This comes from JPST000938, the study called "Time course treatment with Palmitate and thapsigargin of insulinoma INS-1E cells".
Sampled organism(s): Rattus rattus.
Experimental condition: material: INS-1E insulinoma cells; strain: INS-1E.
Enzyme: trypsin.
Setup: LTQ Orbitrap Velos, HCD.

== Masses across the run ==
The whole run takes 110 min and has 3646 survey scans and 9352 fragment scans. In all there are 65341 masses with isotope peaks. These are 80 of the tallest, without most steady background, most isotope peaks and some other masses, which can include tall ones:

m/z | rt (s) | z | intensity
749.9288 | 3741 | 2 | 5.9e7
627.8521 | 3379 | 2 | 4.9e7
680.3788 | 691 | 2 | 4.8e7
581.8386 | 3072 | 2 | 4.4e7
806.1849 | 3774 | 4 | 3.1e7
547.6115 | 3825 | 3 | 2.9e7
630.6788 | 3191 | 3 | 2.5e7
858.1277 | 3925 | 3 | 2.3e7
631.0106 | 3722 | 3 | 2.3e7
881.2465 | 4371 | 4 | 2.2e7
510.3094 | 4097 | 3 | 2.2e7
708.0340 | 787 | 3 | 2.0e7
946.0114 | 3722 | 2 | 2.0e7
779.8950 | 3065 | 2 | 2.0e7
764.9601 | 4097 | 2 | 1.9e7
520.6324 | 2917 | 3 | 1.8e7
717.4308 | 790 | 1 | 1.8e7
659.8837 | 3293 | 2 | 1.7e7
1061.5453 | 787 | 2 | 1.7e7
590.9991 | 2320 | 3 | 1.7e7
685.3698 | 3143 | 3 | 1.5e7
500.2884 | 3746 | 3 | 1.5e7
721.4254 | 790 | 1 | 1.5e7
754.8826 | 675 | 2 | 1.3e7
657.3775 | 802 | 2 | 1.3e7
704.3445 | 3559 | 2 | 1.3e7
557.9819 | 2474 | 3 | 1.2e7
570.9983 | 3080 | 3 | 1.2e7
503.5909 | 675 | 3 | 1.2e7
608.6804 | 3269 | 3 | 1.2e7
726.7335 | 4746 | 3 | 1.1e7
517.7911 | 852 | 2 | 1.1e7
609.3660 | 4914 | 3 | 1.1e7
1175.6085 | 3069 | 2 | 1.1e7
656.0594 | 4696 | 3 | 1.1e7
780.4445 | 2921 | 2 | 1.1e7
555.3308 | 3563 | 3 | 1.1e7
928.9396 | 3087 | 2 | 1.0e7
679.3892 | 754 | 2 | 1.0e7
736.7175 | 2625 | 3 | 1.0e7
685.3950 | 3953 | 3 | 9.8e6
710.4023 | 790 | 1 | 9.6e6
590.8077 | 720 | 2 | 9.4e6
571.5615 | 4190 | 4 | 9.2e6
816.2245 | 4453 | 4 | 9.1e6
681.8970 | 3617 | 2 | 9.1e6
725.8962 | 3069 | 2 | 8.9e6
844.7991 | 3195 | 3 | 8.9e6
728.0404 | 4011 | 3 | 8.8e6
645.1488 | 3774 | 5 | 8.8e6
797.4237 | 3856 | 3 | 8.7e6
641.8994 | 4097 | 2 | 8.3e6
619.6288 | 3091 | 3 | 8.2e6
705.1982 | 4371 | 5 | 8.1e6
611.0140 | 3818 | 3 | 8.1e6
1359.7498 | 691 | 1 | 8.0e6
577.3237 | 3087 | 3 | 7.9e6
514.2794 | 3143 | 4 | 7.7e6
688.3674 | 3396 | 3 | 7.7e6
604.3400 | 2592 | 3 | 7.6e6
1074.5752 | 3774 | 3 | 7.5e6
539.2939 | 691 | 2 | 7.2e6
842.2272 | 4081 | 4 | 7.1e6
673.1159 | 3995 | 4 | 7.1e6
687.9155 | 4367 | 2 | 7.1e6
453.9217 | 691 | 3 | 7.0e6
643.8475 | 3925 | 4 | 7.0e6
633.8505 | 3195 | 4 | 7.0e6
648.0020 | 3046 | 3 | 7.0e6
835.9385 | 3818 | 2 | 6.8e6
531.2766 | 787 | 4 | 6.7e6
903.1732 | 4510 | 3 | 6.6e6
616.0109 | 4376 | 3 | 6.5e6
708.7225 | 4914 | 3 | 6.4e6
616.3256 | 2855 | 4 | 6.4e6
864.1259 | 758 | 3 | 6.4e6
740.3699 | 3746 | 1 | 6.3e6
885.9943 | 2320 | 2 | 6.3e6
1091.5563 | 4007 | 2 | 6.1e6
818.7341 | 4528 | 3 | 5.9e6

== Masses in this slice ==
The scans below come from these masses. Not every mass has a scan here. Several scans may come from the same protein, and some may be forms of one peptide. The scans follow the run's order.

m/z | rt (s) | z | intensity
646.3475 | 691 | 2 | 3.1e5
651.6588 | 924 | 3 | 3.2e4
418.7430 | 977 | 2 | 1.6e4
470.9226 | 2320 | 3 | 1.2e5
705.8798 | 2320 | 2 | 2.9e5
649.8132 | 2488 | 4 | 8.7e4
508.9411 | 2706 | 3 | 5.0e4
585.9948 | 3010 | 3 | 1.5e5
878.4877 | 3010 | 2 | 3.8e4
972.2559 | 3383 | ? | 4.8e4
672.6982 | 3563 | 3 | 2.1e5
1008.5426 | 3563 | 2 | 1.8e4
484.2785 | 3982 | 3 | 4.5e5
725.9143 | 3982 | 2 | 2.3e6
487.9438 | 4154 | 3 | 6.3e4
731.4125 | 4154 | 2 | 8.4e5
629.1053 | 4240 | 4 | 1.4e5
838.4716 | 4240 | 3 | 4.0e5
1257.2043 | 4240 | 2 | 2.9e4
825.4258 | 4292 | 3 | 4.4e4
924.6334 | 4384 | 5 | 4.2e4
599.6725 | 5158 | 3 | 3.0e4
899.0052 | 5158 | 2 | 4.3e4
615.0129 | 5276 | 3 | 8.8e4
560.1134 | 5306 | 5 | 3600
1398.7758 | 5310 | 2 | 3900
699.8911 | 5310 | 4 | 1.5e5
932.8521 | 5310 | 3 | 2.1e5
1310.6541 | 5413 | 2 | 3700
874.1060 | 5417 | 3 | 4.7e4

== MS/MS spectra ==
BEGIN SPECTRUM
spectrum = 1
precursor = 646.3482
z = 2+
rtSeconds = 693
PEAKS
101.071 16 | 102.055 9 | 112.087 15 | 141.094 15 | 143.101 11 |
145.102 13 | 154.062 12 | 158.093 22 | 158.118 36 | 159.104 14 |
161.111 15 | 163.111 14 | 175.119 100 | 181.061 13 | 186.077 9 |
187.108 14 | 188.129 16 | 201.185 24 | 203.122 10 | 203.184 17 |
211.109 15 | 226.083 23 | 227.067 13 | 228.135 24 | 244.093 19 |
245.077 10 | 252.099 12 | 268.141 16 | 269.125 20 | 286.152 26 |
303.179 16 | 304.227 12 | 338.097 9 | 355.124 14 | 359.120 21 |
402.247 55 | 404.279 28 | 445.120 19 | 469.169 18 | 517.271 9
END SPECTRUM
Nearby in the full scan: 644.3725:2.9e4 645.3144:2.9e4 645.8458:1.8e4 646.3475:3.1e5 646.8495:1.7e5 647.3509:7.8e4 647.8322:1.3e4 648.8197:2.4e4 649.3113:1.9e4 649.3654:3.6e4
Marked peaks: 175.119 -> y1 +R | 303.179 -> y2 +Q | 402.247 -> y3 +V | 517.271 -> y4 +D | 404.279 -> b1 +[+304.2054]-V | 158.093 -> y1-NH3 | 286.152 -> y2-NH3 | 359.120 -> internal-NED | 101.071 -> imm(Q) | 102.055 -> imm(E) | 112.087 -> imm(R-NH3)
Best hit: [+304.2054]-VQNEDVQR - confident
From: Plakophilin-2 (Pkp2, F1M7L9, Rattus norvegicus)

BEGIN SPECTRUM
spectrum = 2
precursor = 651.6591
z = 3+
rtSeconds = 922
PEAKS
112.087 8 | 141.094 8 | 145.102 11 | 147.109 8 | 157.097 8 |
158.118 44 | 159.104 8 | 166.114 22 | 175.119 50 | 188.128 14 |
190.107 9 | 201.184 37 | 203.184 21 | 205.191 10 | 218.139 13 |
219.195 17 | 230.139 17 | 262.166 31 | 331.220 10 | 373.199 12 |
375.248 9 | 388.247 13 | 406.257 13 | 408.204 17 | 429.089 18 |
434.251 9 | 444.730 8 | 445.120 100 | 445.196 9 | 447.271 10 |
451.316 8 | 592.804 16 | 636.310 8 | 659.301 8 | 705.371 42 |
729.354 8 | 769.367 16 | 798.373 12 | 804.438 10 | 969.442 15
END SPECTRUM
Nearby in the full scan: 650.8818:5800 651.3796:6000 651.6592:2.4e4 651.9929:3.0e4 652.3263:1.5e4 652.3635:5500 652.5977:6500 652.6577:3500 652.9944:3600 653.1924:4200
Marked peaks: 175.119 -> y1 +R | 331.220 -> y2 +R | 166.114 -> y2²⁺ | 408.204 -> y6²⁺ | 592.804 -> y10²⁺ | 406.257 -> b1 +[+304.2054]-T | 769.367 -> b4 +M[+15.9949]TD | 798.373 -> y6-NH3 | 969.442 -> y8-NH3 | 705.371 -> b4-CH4SO | 804.438 -> b5-CH4SO | 112.087 -> imm(R-NH3)
Best hit: [+304.2054]-TM[+15.9949]TDVVGNPEEERR - fairly confident
From: SWI/SNF related, matrix associated, actin dependent regulator of chromatin, subfamily d, member 1 (Smarcd1, D3ZBS9, Rattus norvegicus)

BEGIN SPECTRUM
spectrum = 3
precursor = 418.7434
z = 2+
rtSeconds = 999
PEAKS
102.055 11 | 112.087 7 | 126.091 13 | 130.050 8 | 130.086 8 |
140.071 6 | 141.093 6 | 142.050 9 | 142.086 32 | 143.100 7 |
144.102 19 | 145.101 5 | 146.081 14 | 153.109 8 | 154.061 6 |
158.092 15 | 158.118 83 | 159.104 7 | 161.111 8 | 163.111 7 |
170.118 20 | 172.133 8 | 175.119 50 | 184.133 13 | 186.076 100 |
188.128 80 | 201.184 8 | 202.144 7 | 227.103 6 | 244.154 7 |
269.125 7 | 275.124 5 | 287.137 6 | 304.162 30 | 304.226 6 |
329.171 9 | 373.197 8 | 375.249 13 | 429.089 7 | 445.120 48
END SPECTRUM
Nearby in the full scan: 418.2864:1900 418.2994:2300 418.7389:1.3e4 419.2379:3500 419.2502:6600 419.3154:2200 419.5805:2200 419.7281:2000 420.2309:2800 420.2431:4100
Marked peaks: nothing assigned
Best hit: not identified

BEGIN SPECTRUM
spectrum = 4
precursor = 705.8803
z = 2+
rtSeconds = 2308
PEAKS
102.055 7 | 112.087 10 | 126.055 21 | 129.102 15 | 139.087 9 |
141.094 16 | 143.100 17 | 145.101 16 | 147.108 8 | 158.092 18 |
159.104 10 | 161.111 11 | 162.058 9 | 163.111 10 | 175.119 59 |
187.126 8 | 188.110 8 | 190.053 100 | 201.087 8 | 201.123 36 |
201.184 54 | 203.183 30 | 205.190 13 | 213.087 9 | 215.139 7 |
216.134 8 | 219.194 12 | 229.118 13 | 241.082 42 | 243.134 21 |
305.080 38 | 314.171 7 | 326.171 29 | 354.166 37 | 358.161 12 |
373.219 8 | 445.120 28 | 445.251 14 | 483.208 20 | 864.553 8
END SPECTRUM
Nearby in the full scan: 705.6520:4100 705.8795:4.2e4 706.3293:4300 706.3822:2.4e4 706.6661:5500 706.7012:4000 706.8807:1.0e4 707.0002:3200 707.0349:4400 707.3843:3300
Marked peaks: 175.119 -> y1 +R | 864.553 -> y5 | 190.053 -> b1 +[+42.0106]-M[+15.9949] | 305.080 -> b2 +D | 158.092 -> y1-NH3 | 241.082 -> b2-CH4SO | 354.166 -> b3-CH4SO | 483.208 -> b4-CH4SO | 162.058 -> a1 | 314.171 -> internal-LEA | 358.161 -> internal-DLE | 102.055 -> imm(E) | 112.087 -> imm(R-NH3)
Best hit: [+42.0106]-M[+15.9949]DLEAVSK[+304.2054]R - confident
From: Phosphoacetylglucosamine mutase (Pgm3, A6I1U8, Rattus norvegicus)

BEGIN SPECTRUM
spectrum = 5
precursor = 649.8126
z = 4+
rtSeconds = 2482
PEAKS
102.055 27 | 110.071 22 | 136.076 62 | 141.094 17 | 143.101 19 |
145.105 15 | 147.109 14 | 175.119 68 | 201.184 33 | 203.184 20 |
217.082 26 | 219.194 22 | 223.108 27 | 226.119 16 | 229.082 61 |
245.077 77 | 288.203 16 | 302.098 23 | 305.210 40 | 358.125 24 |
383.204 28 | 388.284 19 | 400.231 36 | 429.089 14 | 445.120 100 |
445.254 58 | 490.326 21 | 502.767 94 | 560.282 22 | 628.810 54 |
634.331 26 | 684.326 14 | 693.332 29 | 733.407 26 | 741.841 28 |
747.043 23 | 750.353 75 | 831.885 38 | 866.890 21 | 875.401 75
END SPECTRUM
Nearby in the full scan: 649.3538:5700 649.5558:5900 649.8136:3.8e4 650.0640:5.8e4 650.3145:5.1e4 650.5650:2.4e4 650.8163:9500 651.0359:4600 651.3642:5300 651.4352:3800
Marked peaks: 175.119 -> y1 +R | 400.231 -> y3 +PQ | 634.331 -> y5 +SF | 445.254 -> y7²⁺ +RV | 502.767 -> y8²⁺ +D | 560.282 -> y9²⁺ +D | 628.810 -> y10²⁺ +H | 693.332 -> y11²⁺ +E | 750.353 -> y12²⁺ +N | 831.885 -> y13²⁺ +Y | 875.401 -> y14²⁺ +S | 747.043 -> y16³⁺ +GK[+304.2054] | 229.082 -> b2 +[+42.0106]-AD | 358.125 -> b3 +E | 383.204 -> y3-NH3 | 684.326 -> y11-H2O²⁺ | 741.841 -> y12-NH3²⁺ | 866.890 -> y14-NH3²⁺ | 217.082 -> internal-DE-CO | 226.119 -> internal-PQ | 245.077 -> internal-DE | 302.098 -> internal-DEG | 490.326 -> internal-GK[+304.2054] | 102.055 -> imm(E) | 110.071 -> imm(H) | 136.076 -> imm(Y) | 305.210 -> tag ion
Best hit: [+42.0106]-ADEGK[+304.2054]SYNEHDDRVSFPQR - confident
From: Nuclear RNA export factor 1 (Nxf1, O88984, Rattus norvegicus)

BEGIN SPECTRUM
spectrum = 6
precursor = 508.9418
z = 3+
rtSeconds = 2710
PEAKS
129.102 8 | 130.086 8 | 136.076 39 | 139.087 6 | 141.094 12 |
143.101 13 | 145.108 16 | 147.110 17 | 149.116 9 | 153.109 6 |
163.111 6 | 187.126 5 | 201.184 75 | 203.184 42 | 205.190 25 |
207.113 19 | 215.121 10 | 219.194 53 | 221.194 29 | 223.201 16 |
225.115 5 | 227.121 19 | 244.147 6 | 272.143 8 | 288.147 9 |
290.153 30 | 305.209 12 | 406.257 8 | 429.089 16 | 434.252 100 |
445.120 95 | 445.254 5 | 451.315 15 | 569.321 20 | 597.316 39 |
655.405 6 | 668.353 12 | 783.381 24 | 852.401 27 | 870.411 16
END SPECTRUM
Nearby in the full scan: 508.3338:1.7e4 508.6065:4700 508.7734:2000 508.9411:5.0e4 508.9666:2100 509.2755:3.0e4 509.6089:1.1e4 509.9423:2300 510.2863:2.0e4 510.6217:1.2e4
Marked peaks: 451.315 -> y1 +K[+304.2054] | 655.405 -> y3 +FG | 434.252 -> b1 +[+304.2054]-E | 597.316 -> b2 +Y | 668.353 -> b3 +A | 783.381 -> b4 +D | 870.411 -> b5 +S | 852.401 -> b5-H2O | 406.257 -> a1 | 569.321 -> a2 | 136.076 -> imm(Y) | 305.209 -> tag ion
Best hit: [+304.2054]-EYADSFGK[+304.2054] - confident
From: Ethanolamine-phosphate cytidylyltransferase (Pcyt2, O88637, Rattus norvegicus)

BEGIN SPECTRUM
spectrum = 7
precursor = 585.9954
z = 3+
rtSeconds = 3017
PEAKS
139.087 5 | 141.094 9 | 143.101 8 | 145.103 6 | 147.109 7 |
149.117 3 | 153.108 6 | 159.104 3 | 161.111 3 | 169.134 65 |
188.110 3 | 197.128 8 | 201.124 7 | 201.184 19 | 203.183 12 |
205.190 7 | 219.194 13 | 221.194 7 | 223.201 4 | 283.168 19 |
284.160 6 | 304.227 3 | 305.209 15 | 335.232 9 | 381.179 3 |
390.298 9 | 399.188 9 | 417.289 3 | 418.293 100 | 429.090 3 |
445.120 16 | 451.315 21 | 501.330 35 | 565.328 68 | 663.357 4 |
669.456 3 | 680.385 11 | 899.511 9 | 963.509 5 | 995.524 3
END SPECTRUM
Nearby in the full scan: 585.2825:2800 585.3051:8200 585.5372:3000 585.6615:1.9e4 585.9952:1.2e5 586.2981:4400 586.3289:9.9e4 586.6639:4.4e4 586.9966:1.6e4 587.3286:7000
Marked peaks: 451.315 -> y1 +K[+304.2054] | 680.385 -> y3 +ND | 995.524 -> y6 +SDI | 418.293 -> b1 +[+304.2054]-L | 565.328 -> b2 +M[+15.9949] | 963.509 -> b6 | 663.357 -> y3-NH3 | 501.330 -> b2-CH4SO | 899.511 -> b6-CH4SO | 390.298 -> a1 | 169.134 -> internal-PV-CO | 197.128 -> internal-PV | 284.160 -> internal-PVS | 399.188 -> internal-PVSD | 305.209 -> tag ion
Best hit: [+304.2054]-LM[+15.9949]PVSDINDK[+304.2054] - confident
From: Amidophosphoribosyltransferase (Ppat, P35433, Rattus norvegicus)

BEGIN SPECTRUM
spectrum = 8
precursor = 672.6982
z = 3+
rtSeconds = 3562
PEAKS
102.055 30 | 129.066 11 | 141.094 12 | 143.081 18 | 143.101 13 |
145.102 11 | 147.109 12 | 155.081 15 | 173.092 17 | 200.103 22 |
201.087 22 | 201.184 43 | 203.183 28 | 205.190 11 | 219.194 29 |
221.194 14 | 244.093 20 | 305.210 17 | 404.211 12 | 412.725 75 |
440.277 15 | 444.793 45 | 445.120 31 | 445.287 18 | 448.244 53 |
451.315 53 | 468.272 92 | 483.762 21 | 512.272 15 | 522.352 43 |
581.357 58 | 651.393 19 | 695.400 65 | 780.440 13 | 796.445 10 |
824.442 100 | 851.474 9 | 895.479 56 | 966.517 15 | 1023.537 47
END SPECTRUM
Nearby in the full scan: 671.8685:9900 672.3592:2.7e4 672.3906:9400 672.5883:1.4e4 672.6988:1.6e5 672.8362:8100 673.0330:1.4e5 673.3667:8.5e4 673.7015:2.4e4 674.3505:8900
Marked peaks: 451.315 -> y1 +K[+304.2054] | 522.352 -> y2 +A | 651.393 -> y3 +E | 780.440 -> y4 +E | 851.474 -> y5 +A | 468.272 -> b1 +[+304.2054]-Y | 581.357 -> b2 +L | 695.400 -> b3 +N | 824.442 -> b4 +E | 895.479 -> b5 +A | 966.517 -> b6 +A | 1023.537 -> b7 +G | 440.277 -> a1 | 796.445 -> a4 | 129.066 -> internal-AG | 143.081 -> internal-AA | 173.092 -> internal-EA-CO | 200.103 -> internal-AAG | 201.087 -> internal-EA | 244.093 -> internal-NE | 102.055 -> imm(E) | 305.210 -> tag ion
Best hit: [+304.2054]-YLNEAAGAAAEEAK[+304.2054] - confident
From: 5'-3' exoribonuclease 1 (Xrn1, D4ABN8, Rattus norvegicus)

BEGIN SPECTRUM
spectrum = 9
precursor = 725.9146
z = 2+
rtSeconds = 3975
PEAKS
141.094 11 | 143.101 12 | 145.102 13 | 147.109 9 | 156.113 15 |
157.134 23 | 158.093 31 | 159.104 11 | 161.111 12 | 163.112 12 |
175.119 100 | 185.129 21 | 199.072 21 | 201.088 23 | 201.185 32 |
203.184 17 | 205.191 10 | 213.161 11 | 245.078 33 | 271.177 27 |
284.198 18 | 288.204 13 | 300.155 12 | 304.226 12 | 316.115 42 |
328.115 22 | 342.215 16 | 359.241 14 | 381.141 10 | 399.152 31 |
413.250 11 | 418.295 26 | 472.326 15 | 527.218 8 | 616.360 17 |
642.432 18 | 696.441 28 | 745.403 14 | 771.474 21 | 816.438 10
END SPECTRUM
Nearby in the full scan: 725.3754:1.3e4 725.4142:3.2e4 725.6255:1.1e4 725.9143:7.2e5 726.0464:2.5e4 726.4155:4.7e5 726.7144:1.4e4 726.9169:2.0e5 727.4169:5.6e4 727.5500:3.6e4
Marked peaks: 175.119 -> y1 +R | 288.204 -> y2 +L | 359.241 -> y3 +A | 472.326 -> y4 +L | 642.432 -> y6 +AV | 771.474 -> y7 +E | 418.295 -> b1 +[+304.2054]-L | 158.093 -> y1-NH3 | 271.177 -> y2-NH3 | 342.215 -> y3-NH3 | 616.360 -> b3-CH4SO | 745.403 -> b4-CH4SO | 816.438 -> b5-CH4SO | 284.198 -> internal-AVL | 300.155 -> internal-EAV | 316.115 -> internal-DEA
Best hit: [+304.2054]-LM[+15.9949]DEAVLALR - confident
From: Stalled ribosome sensor GCN1 (Gcn1, F1LRI5, Rattus norvegicus)

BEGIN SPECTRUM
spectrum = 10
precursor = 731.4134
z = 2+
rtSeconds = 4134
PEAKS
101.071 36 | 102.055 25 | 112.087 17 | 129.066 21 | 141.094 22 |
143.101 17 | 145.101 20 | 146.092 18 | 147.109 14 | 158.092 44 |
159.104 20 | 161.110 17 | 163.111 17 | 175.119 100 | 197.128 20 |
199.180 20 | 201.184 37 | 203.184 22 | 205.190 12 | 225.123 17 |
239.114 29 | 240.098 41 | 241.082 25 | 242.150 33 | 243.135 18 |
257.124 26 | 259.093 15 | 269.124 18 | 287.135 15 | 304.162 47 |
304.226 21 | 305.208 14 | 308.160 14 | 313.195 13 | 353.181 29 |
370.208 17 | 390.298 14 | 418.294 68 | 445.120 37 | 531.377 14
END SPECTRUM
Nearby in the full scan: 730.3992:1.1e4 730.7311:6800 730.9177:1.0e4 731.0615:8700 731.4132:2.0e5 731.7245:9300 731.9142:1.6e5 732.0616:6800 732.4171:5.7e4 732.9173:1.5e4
Marked peaks: 175.119 -> y1 +R | 304.162 -> y2 +E | 418.294 -> b1 +[+304.2054]-L | 531.377 -> b2 +I | 158.092 -> y1-NH3 | 287.135 -> y2-NH3 | 390.298 -> a1 | 370.208 -> internal-IQQ | 101.071 -> imm(Q) | 102.055 -> imm(E) | 112.087 -> imm(R-NH3) | 305.208 -> tag ion
Best hit: [+304.2054]-LIQQLEEER - confident
From: Shootin-1 (Shtn1, A0MZ67, Rattus norvegicus)

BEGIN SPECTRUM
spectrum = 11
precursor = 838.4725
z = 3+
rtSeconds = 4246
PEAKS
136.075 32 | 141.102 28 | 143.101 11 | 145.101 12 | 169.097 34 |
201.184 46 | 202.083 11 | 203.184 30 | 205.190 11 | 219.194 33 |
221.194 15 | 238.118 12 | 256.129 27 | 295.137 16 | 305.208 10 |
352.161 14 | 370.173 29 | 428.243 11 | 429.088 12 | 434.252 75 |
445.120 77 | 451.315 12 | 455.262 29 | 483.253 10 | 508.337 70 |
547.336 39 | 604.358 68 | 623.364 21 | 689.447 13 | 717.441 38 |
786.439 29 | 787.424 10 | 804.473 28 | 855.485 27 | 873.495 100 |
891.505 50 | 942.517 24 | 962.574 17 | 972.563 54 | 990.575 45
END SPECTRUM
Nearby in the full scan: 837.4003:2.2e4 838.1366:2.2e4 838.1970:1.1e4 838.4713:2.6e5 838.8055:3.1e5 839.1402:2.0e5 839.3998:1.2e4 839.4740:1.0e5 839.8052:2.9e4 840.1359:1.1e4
Marked peaks: 451.315 -> y1 +K[+304.2054] | 508.337 -> y2 +G | 623.364 -> y3 +N[+0.9840] | 942.517 -> y6 +GVY | 434.252 -> b1 +[+304.2054]-E | 547.336 -> b2 +L | 604.358 -> b3 +G | 717.441 -> b4 +L | 804.473 -> b5 +S | 891.505 -> b6 +S | 990.575 -> b7 +V | 873.495 -> b6-H2O | 972.563 -> b7-H2O | 689.447 -> a4 | 962.574 -> a7 | 141.102 -> internal-PA-CO | 169.097 -> internal-PA | 202.083 -> internal-SGG | 238.118 -> internal-PAS-H2O | 256.129 -> internal-PAS | 370.173 -> internal-PASGG | 483.253 -> internal-PASGGL | 136.075 -> imm(Y) | 305.208 -> tag ion
Best hit: [+304.2054]-ELGLSSVPASGGLVGVYN[+0.9840]GK[+304.2054] - confident
From: Prenylcysteine oxidase 1 (Pcyox1, Q99ML5, Rattus norvegicus)

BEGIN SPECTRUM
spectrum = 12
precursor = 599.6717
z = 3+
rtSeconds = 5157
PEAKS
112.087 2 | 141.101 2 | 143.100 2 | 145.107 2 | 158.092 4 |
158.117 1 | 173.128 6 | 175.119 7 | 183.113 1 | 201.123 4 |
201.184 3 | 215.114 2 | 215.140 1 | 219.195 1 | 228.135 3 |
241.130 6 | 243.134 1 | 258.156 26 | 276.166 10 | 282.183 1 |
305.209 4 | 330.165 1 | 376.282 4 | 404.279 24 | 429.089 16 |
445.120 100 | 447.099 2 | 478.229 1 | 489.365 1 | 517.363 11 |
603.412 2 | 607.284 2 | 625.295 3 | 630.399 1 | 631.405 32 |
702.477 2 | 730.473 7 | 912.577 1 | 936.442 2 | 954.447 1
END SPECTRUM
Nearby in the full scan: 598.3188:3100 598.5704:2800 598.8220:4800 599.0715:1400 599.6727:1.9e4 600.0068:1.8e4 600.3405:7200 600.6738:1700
Marked peaks: 175.119 -> y1 +R | 276.166 -> y2 +T | 478.229 -> y4 +SD | 625.295 -> y5 +F | 954.447 -> y8 +SLE | 404.279 -> b1 +[+304.2054]-V | 517.363 -> b2 +L | 631.405 -> b3 +N | 730.473 -> b4 +V | 158.092 -> y1-NH3 | 258.156 -> y2-H2O | 607.284 -> y5-H2O | 936.442 -> y8-H2O | 912.577 -> b6-H2O | 376.282 -> a1 | 489.365 -> a2 | 603.412 -> a3 | 702.477 -> a4 | 173.128 -> internal-IS-CO | 183.113 -> internal-IS-H2O | 201.123 -> internal-IS | 215.140 -> internal-LE-CO | 228.135 -> internal-LN | 243.134 -> internal-LE | 330.165 -> internal-SLE | 112.087 -> imm(R-NH3) | 305.209 -> tag ion
Best hit: [+304.2054]-VLNVISLEFSDTR - confident
From: Histone lysine demethylase PHF8 (Phf8, D4AD31, Rattus norvegicus)

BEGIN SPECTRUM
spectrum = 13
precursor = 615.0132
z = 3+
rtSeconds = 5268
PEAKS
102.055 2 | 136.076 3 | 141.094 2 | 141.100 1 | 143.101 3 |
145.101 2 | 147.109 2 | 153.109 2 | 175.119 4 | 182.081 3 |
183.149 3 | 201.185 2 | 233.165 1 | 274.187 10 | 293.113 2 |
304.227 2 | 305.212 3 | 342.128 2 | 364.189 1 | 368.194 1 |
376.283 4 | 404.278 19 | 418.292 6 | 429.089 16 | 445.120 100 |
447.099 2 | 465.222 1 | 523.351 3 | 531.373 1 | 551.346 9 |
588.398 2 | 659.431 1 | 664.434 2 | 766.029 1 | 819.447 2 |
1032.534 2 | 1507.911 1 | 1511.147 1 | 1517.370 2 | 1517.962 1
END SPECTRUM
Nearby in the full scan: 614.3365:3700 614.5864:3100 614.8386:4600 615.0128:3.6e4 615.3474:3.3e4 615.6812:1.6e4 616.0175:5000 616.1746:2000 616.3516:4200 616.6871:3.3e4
Marked peaks: nothing assigned
Best hit: no reliable match

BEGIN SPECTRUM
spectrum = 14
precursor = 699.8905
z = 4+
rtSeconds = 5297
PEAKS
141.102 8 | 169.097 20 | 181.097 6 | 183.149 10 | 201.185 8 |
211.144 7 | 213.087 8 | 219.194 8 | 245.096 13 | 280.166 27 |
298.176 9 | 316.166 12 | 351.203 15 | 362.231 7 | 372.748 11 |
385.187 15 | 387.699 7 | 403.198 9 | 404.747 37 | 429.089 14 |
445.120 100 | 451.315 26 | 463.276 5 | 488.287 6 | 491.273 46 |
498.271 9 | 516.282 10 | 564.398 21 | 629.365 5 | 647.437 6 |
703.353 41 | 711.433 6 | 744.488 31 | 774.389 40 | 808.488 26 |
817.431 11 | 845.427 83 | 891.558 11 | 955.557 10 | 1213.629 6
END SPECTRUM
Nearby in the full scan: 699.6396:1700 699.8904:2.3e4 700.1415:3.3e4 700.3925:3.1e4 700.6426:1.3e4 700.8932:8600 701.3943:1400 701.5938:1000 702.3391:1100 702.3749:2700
Marked peaks: 451.315 -> y1 +K[+304.2054] | 564.398 -> y2 +L | 711.433 -> y3 +M[+15.9949] | 808.488 -> y4 +P | 404.747 -> y4²⁺ | 955.557 -> y5 +F | 362.231 -> b1 +[+304.2054]-G | 491.273 -> b2 +E | 703.353 -> b4 +PD | 774.389 -> b5 +A | 845.427 -> b6 +A | 1213.629 -> b10 | 647.437 -> y3-CH4SO | 744.488 -> y4-CH4SO | 372.748 -> y4-CH4SO²⁺ | 891.558 -> y5-CH4SO | 463.276 -> a2 | 817.431 -> a6 | 141.102 -> internal-AP-CO | 169.097 -> internal-AP | 183.149 -> internal-PL-CO | 211.144 -> internal-PL | 213.087 -> internal-PD | 245.096 -> internal-PM[+15.9949] | 280.166 -> internal-PLS-H2O | 298.176 -> internal-PLS | 316.166 -> internal-PAF | 403.198 -> internal-PAFS | 516.282 -> internal-PAFSL | 629.365 -> internal-PAFSLI
Best hit: [+304.2054]-GEPDAAPLSAPAFSLIFPM[+15.9949]LK[+304.2054] - confident
From: Stalled ribosome sensor GCN1 (Gcn1, F1LRI5, Rattus norvegicus)

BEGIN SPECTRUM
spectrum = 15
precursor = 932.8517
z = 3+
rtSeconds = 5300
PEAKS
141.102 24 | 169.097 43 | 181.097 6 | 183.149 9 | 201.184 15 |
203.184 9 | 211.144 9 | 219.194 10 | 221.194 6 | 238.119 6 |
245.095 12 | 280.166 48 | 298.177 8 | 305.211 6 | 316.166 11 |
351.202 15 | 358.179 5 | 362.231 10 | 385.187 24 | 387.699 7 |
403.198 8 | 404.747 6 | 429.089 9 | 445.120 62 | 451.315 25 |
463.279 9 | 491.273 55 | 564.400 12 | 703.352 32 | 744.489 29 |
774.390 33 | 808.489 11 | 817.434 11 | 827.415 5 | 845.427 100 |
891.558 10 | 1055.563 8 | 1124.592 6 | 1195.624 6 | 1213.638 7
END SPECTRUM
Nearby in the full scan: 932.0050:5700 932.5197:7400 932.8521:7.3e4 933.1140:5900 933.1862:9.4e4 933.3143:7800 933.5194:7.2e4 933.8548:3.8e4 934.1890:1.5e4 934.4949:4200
Same neutral mass as scan 14, at another charge and at about the same time. The peaks in common include scan 14's b4, b5, b6, b10, y1, y2, y4 and y4²⁺.
Marked peaks: 451.315 -> y1 +K[+304.2054] | 564.400 -> y2 +L | 808.489 -> y4 +PM[+15.9949] | 404.747 -> y4²⁺ | 362.231 -> b1 +[+304.2054]-G | 491.273 -> b2 +E | 703.352 -> b4 +PD | 774.390 -> b5 +A | 845.427 -> b6 +A | 1055.563 -> b8 +PL | 1213.638 -> b10 +SA | 744.489 -> y4-CH4SO | 891.558 -> y5-CH4SO | 827.415 -> b6-H2O | 1124.592 -> b9-H2O | 1195.624 -> b10-H2O | 463.279 -> a2 | 817.434 -> a6 | 141.102 -> internal-AP-CO | 169.097 -> internal-AP | 183.149 -> internal-PL-CO | 211.144 -> internal-PL | 245.095 -> internal-PM[+15.9949] | 280.166 -> internal-PLS-H2O | 298.177 -> internal-PLS | 316.166 -> internal-PAF | 358.179 -> internal-PM[+15.9949]L | 403.198 -> internal-PAFS | 305.211 -> tag ion
Best hit: [+304.2054]-GEPDAAPLSAPAFSLIFPM[+15.9949]LK[+304.2054] - confident
From: Stalled ribosome sensor GCN1 (Gcn1, F1LRI5, Rattus norvegicus)

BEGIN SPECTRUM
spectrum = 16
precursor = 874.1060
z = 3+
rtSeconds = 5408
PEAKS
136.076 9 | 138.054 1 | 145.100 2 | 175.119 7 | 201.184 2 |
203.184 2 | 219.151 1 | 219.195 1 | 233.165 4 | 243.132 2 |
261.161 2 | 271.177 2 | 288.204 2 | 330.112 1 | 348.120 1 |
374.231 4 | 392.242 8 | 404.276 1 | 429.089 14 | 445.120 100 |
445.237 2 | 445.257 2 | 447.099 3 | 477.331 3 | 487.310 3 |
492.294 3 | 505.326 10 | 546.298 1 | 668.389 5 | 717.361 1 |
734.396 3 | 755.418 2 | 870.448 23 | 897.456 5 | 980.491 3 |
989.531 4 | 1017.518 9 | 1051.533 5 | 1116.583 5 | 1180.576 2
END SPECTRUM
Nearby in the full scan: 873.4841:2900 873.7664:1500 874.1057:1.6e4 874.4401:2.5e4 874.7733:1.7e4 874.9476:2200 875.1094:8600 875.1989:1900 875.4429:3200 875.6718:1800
Marked peaks: 175.119 -> y1 +R | 288.204 -> y2 +I | 492.294 -> y4 +GF | 734.396 -> y6 +NQ | 897.456 -> y7 +Y | 392.242 -> b1 +[+304.2054]-S | 505.326 -> b2 +I | 668.389 -> b3 +Y | 755.418 -> b4 +S | 870.448 -> b5 +D | 1017.518 -> b6 +F | 1116.583 -> b7 +V | 271.177 -> y2-NH3 | 717.361 -> y6-NH3 | 980.491 -> y8-CH4SO | 1051.533 -> y9-CH4SO | 1180.576 -> y10-CH4SO | 487.310 -> b2-H2O | 477.331 -> a2 | 989.531 -> a6 | 330.112 -> internal-EAM[+15.9949]-H2O | 348.120 -> internal-EAM[+15.9949] | 136.076 -> imm(Y)
Best hit: [+304.2054]-SIYSDFVFLEAM[+15.9949]YNQGFIR - confident
From: NADH dehydrogenase [ubiquinone] 1 alpha subcomplex subunit 10, mitochondrial (Ndufa10, Q561S0, Rattus norvegicus)

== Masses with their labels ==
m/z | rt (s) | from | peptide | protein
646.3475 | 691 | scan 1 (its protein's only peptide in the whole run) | [+304.2054]-VQNEDVQR | Pkp2 (rests on one peptide)
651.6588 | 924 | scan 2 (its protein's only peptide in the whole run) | [+304.2054]-TM[+15.9949]TDVVGNPEEERR | Smarcd1 (rests on one peptide)
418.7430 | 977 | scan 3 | unlabelled | -
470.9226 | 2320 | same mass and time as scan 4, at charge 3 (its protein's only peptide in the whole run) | [+42.0106]-M[+15.9949]DLEAVSK[+304.2054]R | Pgm3 (rests on one peptide)
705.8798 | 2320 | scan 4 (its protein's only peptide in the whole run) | [+42.0106]-M[+15.9949]DLEAVSK[+304.2054]R | Pgm3 (rests on one peptide)
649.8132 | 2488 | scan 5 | [+42.0106]-ADEGK[+304.2054]SYNEHDDRVSFPQR | Nxf1
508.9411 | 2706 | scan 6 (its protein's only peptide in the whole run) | [+304.2054]-EYADSFGK[+304.2054] | Pcyt2 (rests on one peptide)
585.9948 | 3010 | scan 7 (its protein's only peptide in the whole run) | [+304.2054]-LM[+15.9949]PVSDINDK[+304.2054] | Ppat (rests on one peptide)
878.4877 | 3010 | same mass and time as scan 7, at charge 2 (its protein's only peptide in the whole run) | [+304.2054]-LM[+15.9949]PVSDINDK[+304.2054] | Ppat (rests on one peptide)
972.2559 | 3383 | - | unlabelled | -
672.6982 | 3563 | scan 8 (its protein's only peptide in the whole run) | [+304.2054]-YLNEAAGAAAEEAK[+304.2054] | Xrn1 (rests on one peptide)
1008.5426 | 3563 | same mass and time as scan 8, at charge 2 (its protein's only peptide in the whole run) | [+304.2054]-YLNEAAGAAAEEAK[+304.2054] | Xrn1 (rests on one peptide)
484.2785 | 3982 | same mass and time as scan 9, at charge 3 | [+304.2054]-LM[+15.9949]DEAVLALR | Gcn1
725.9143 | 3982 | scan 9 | [+304.2054]-LM[+15.9949]DEAVLALR | Gcn1
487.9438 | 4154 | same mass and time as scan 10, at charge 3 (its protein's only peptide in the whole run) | [+304.2054]-LIQQLEEER | Shtn1 (rests on one peptide)
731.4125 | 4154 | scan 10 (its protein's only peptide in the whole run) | [+304.2054]-LIQQLEEER | Shtn1 (rests on one peptide)
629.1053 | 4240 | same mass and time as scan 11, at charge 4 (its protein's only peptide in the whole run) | [+304.2054]-ELGLSSVPASGGLVGVYN[+0.9840]GK[+304.2054] | Pcyox1 (rests on one peptide)
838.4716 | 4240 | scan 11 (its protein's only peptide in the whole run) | [+304.2054]-ELGLSSVPASGGLVGVYN[+0.9840]GK[+304.2054] | Pcyox1 (rests on one peptide)
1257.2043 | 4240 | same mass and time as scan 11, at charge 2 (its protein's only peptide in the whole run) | [+304.2054]-ELGLSSVPASGGLVGVYN[+0.9840]GK[+304.2054] | Pcyox1 (rests on one peptide)
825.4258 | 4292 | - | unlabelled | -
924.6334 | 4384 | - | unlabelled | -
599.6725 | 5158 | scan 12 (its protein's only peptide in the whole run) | [+304.2054]-VLNVISLEFSDTR | Phf8 (rests on one peptide)
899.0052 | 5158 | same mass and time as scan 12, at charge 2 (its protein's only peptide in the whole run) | [+304.2054]-VLNVISLEFSDTR | Phf8 (rests on one peptide)
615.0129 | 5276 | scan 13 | unlabelled | -
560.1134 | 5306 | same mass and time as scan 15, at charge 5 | [+304.2054]-GEPDAAPLSAPAFSLIFPM[+15.9949]LK[+304.2054] | Gcn1
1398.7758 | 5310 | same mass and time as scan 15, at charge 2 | [+304.2054]-GEPDAAPLSAPAFSLIFPM[+15.9949]LK[+304.2054] | Gcn1
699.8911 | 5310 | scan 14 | [+304.2054]-GEPDAAPLSAPAFSLIFPM[+15.9949]LK[+304.2054] | Gcn1
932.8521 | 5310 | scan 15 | [+304.2054]-GEPDAAPLSAPAFSLIFPM[+15.9949]LK[+304.2054] | Gcn1
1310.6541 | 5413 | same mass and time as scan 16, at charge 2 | [+304.2054]-SIYSDFVFLEAM[+15.9949]YNQGFIR | Ndufa10
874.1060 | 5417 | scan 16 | [+304.2054]-SIYSDFVFLEAM[+15.9949]YNQGFIR | Ndufa10

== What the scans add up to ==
- Scans 9, 14 and 15: 2 peptides of Stalled ribosome sensor GCN1 (Gcn1, F1LRI5, Rattus norvegicus). These scans cover residues 314-323 and 966-986 of its 2671 residues.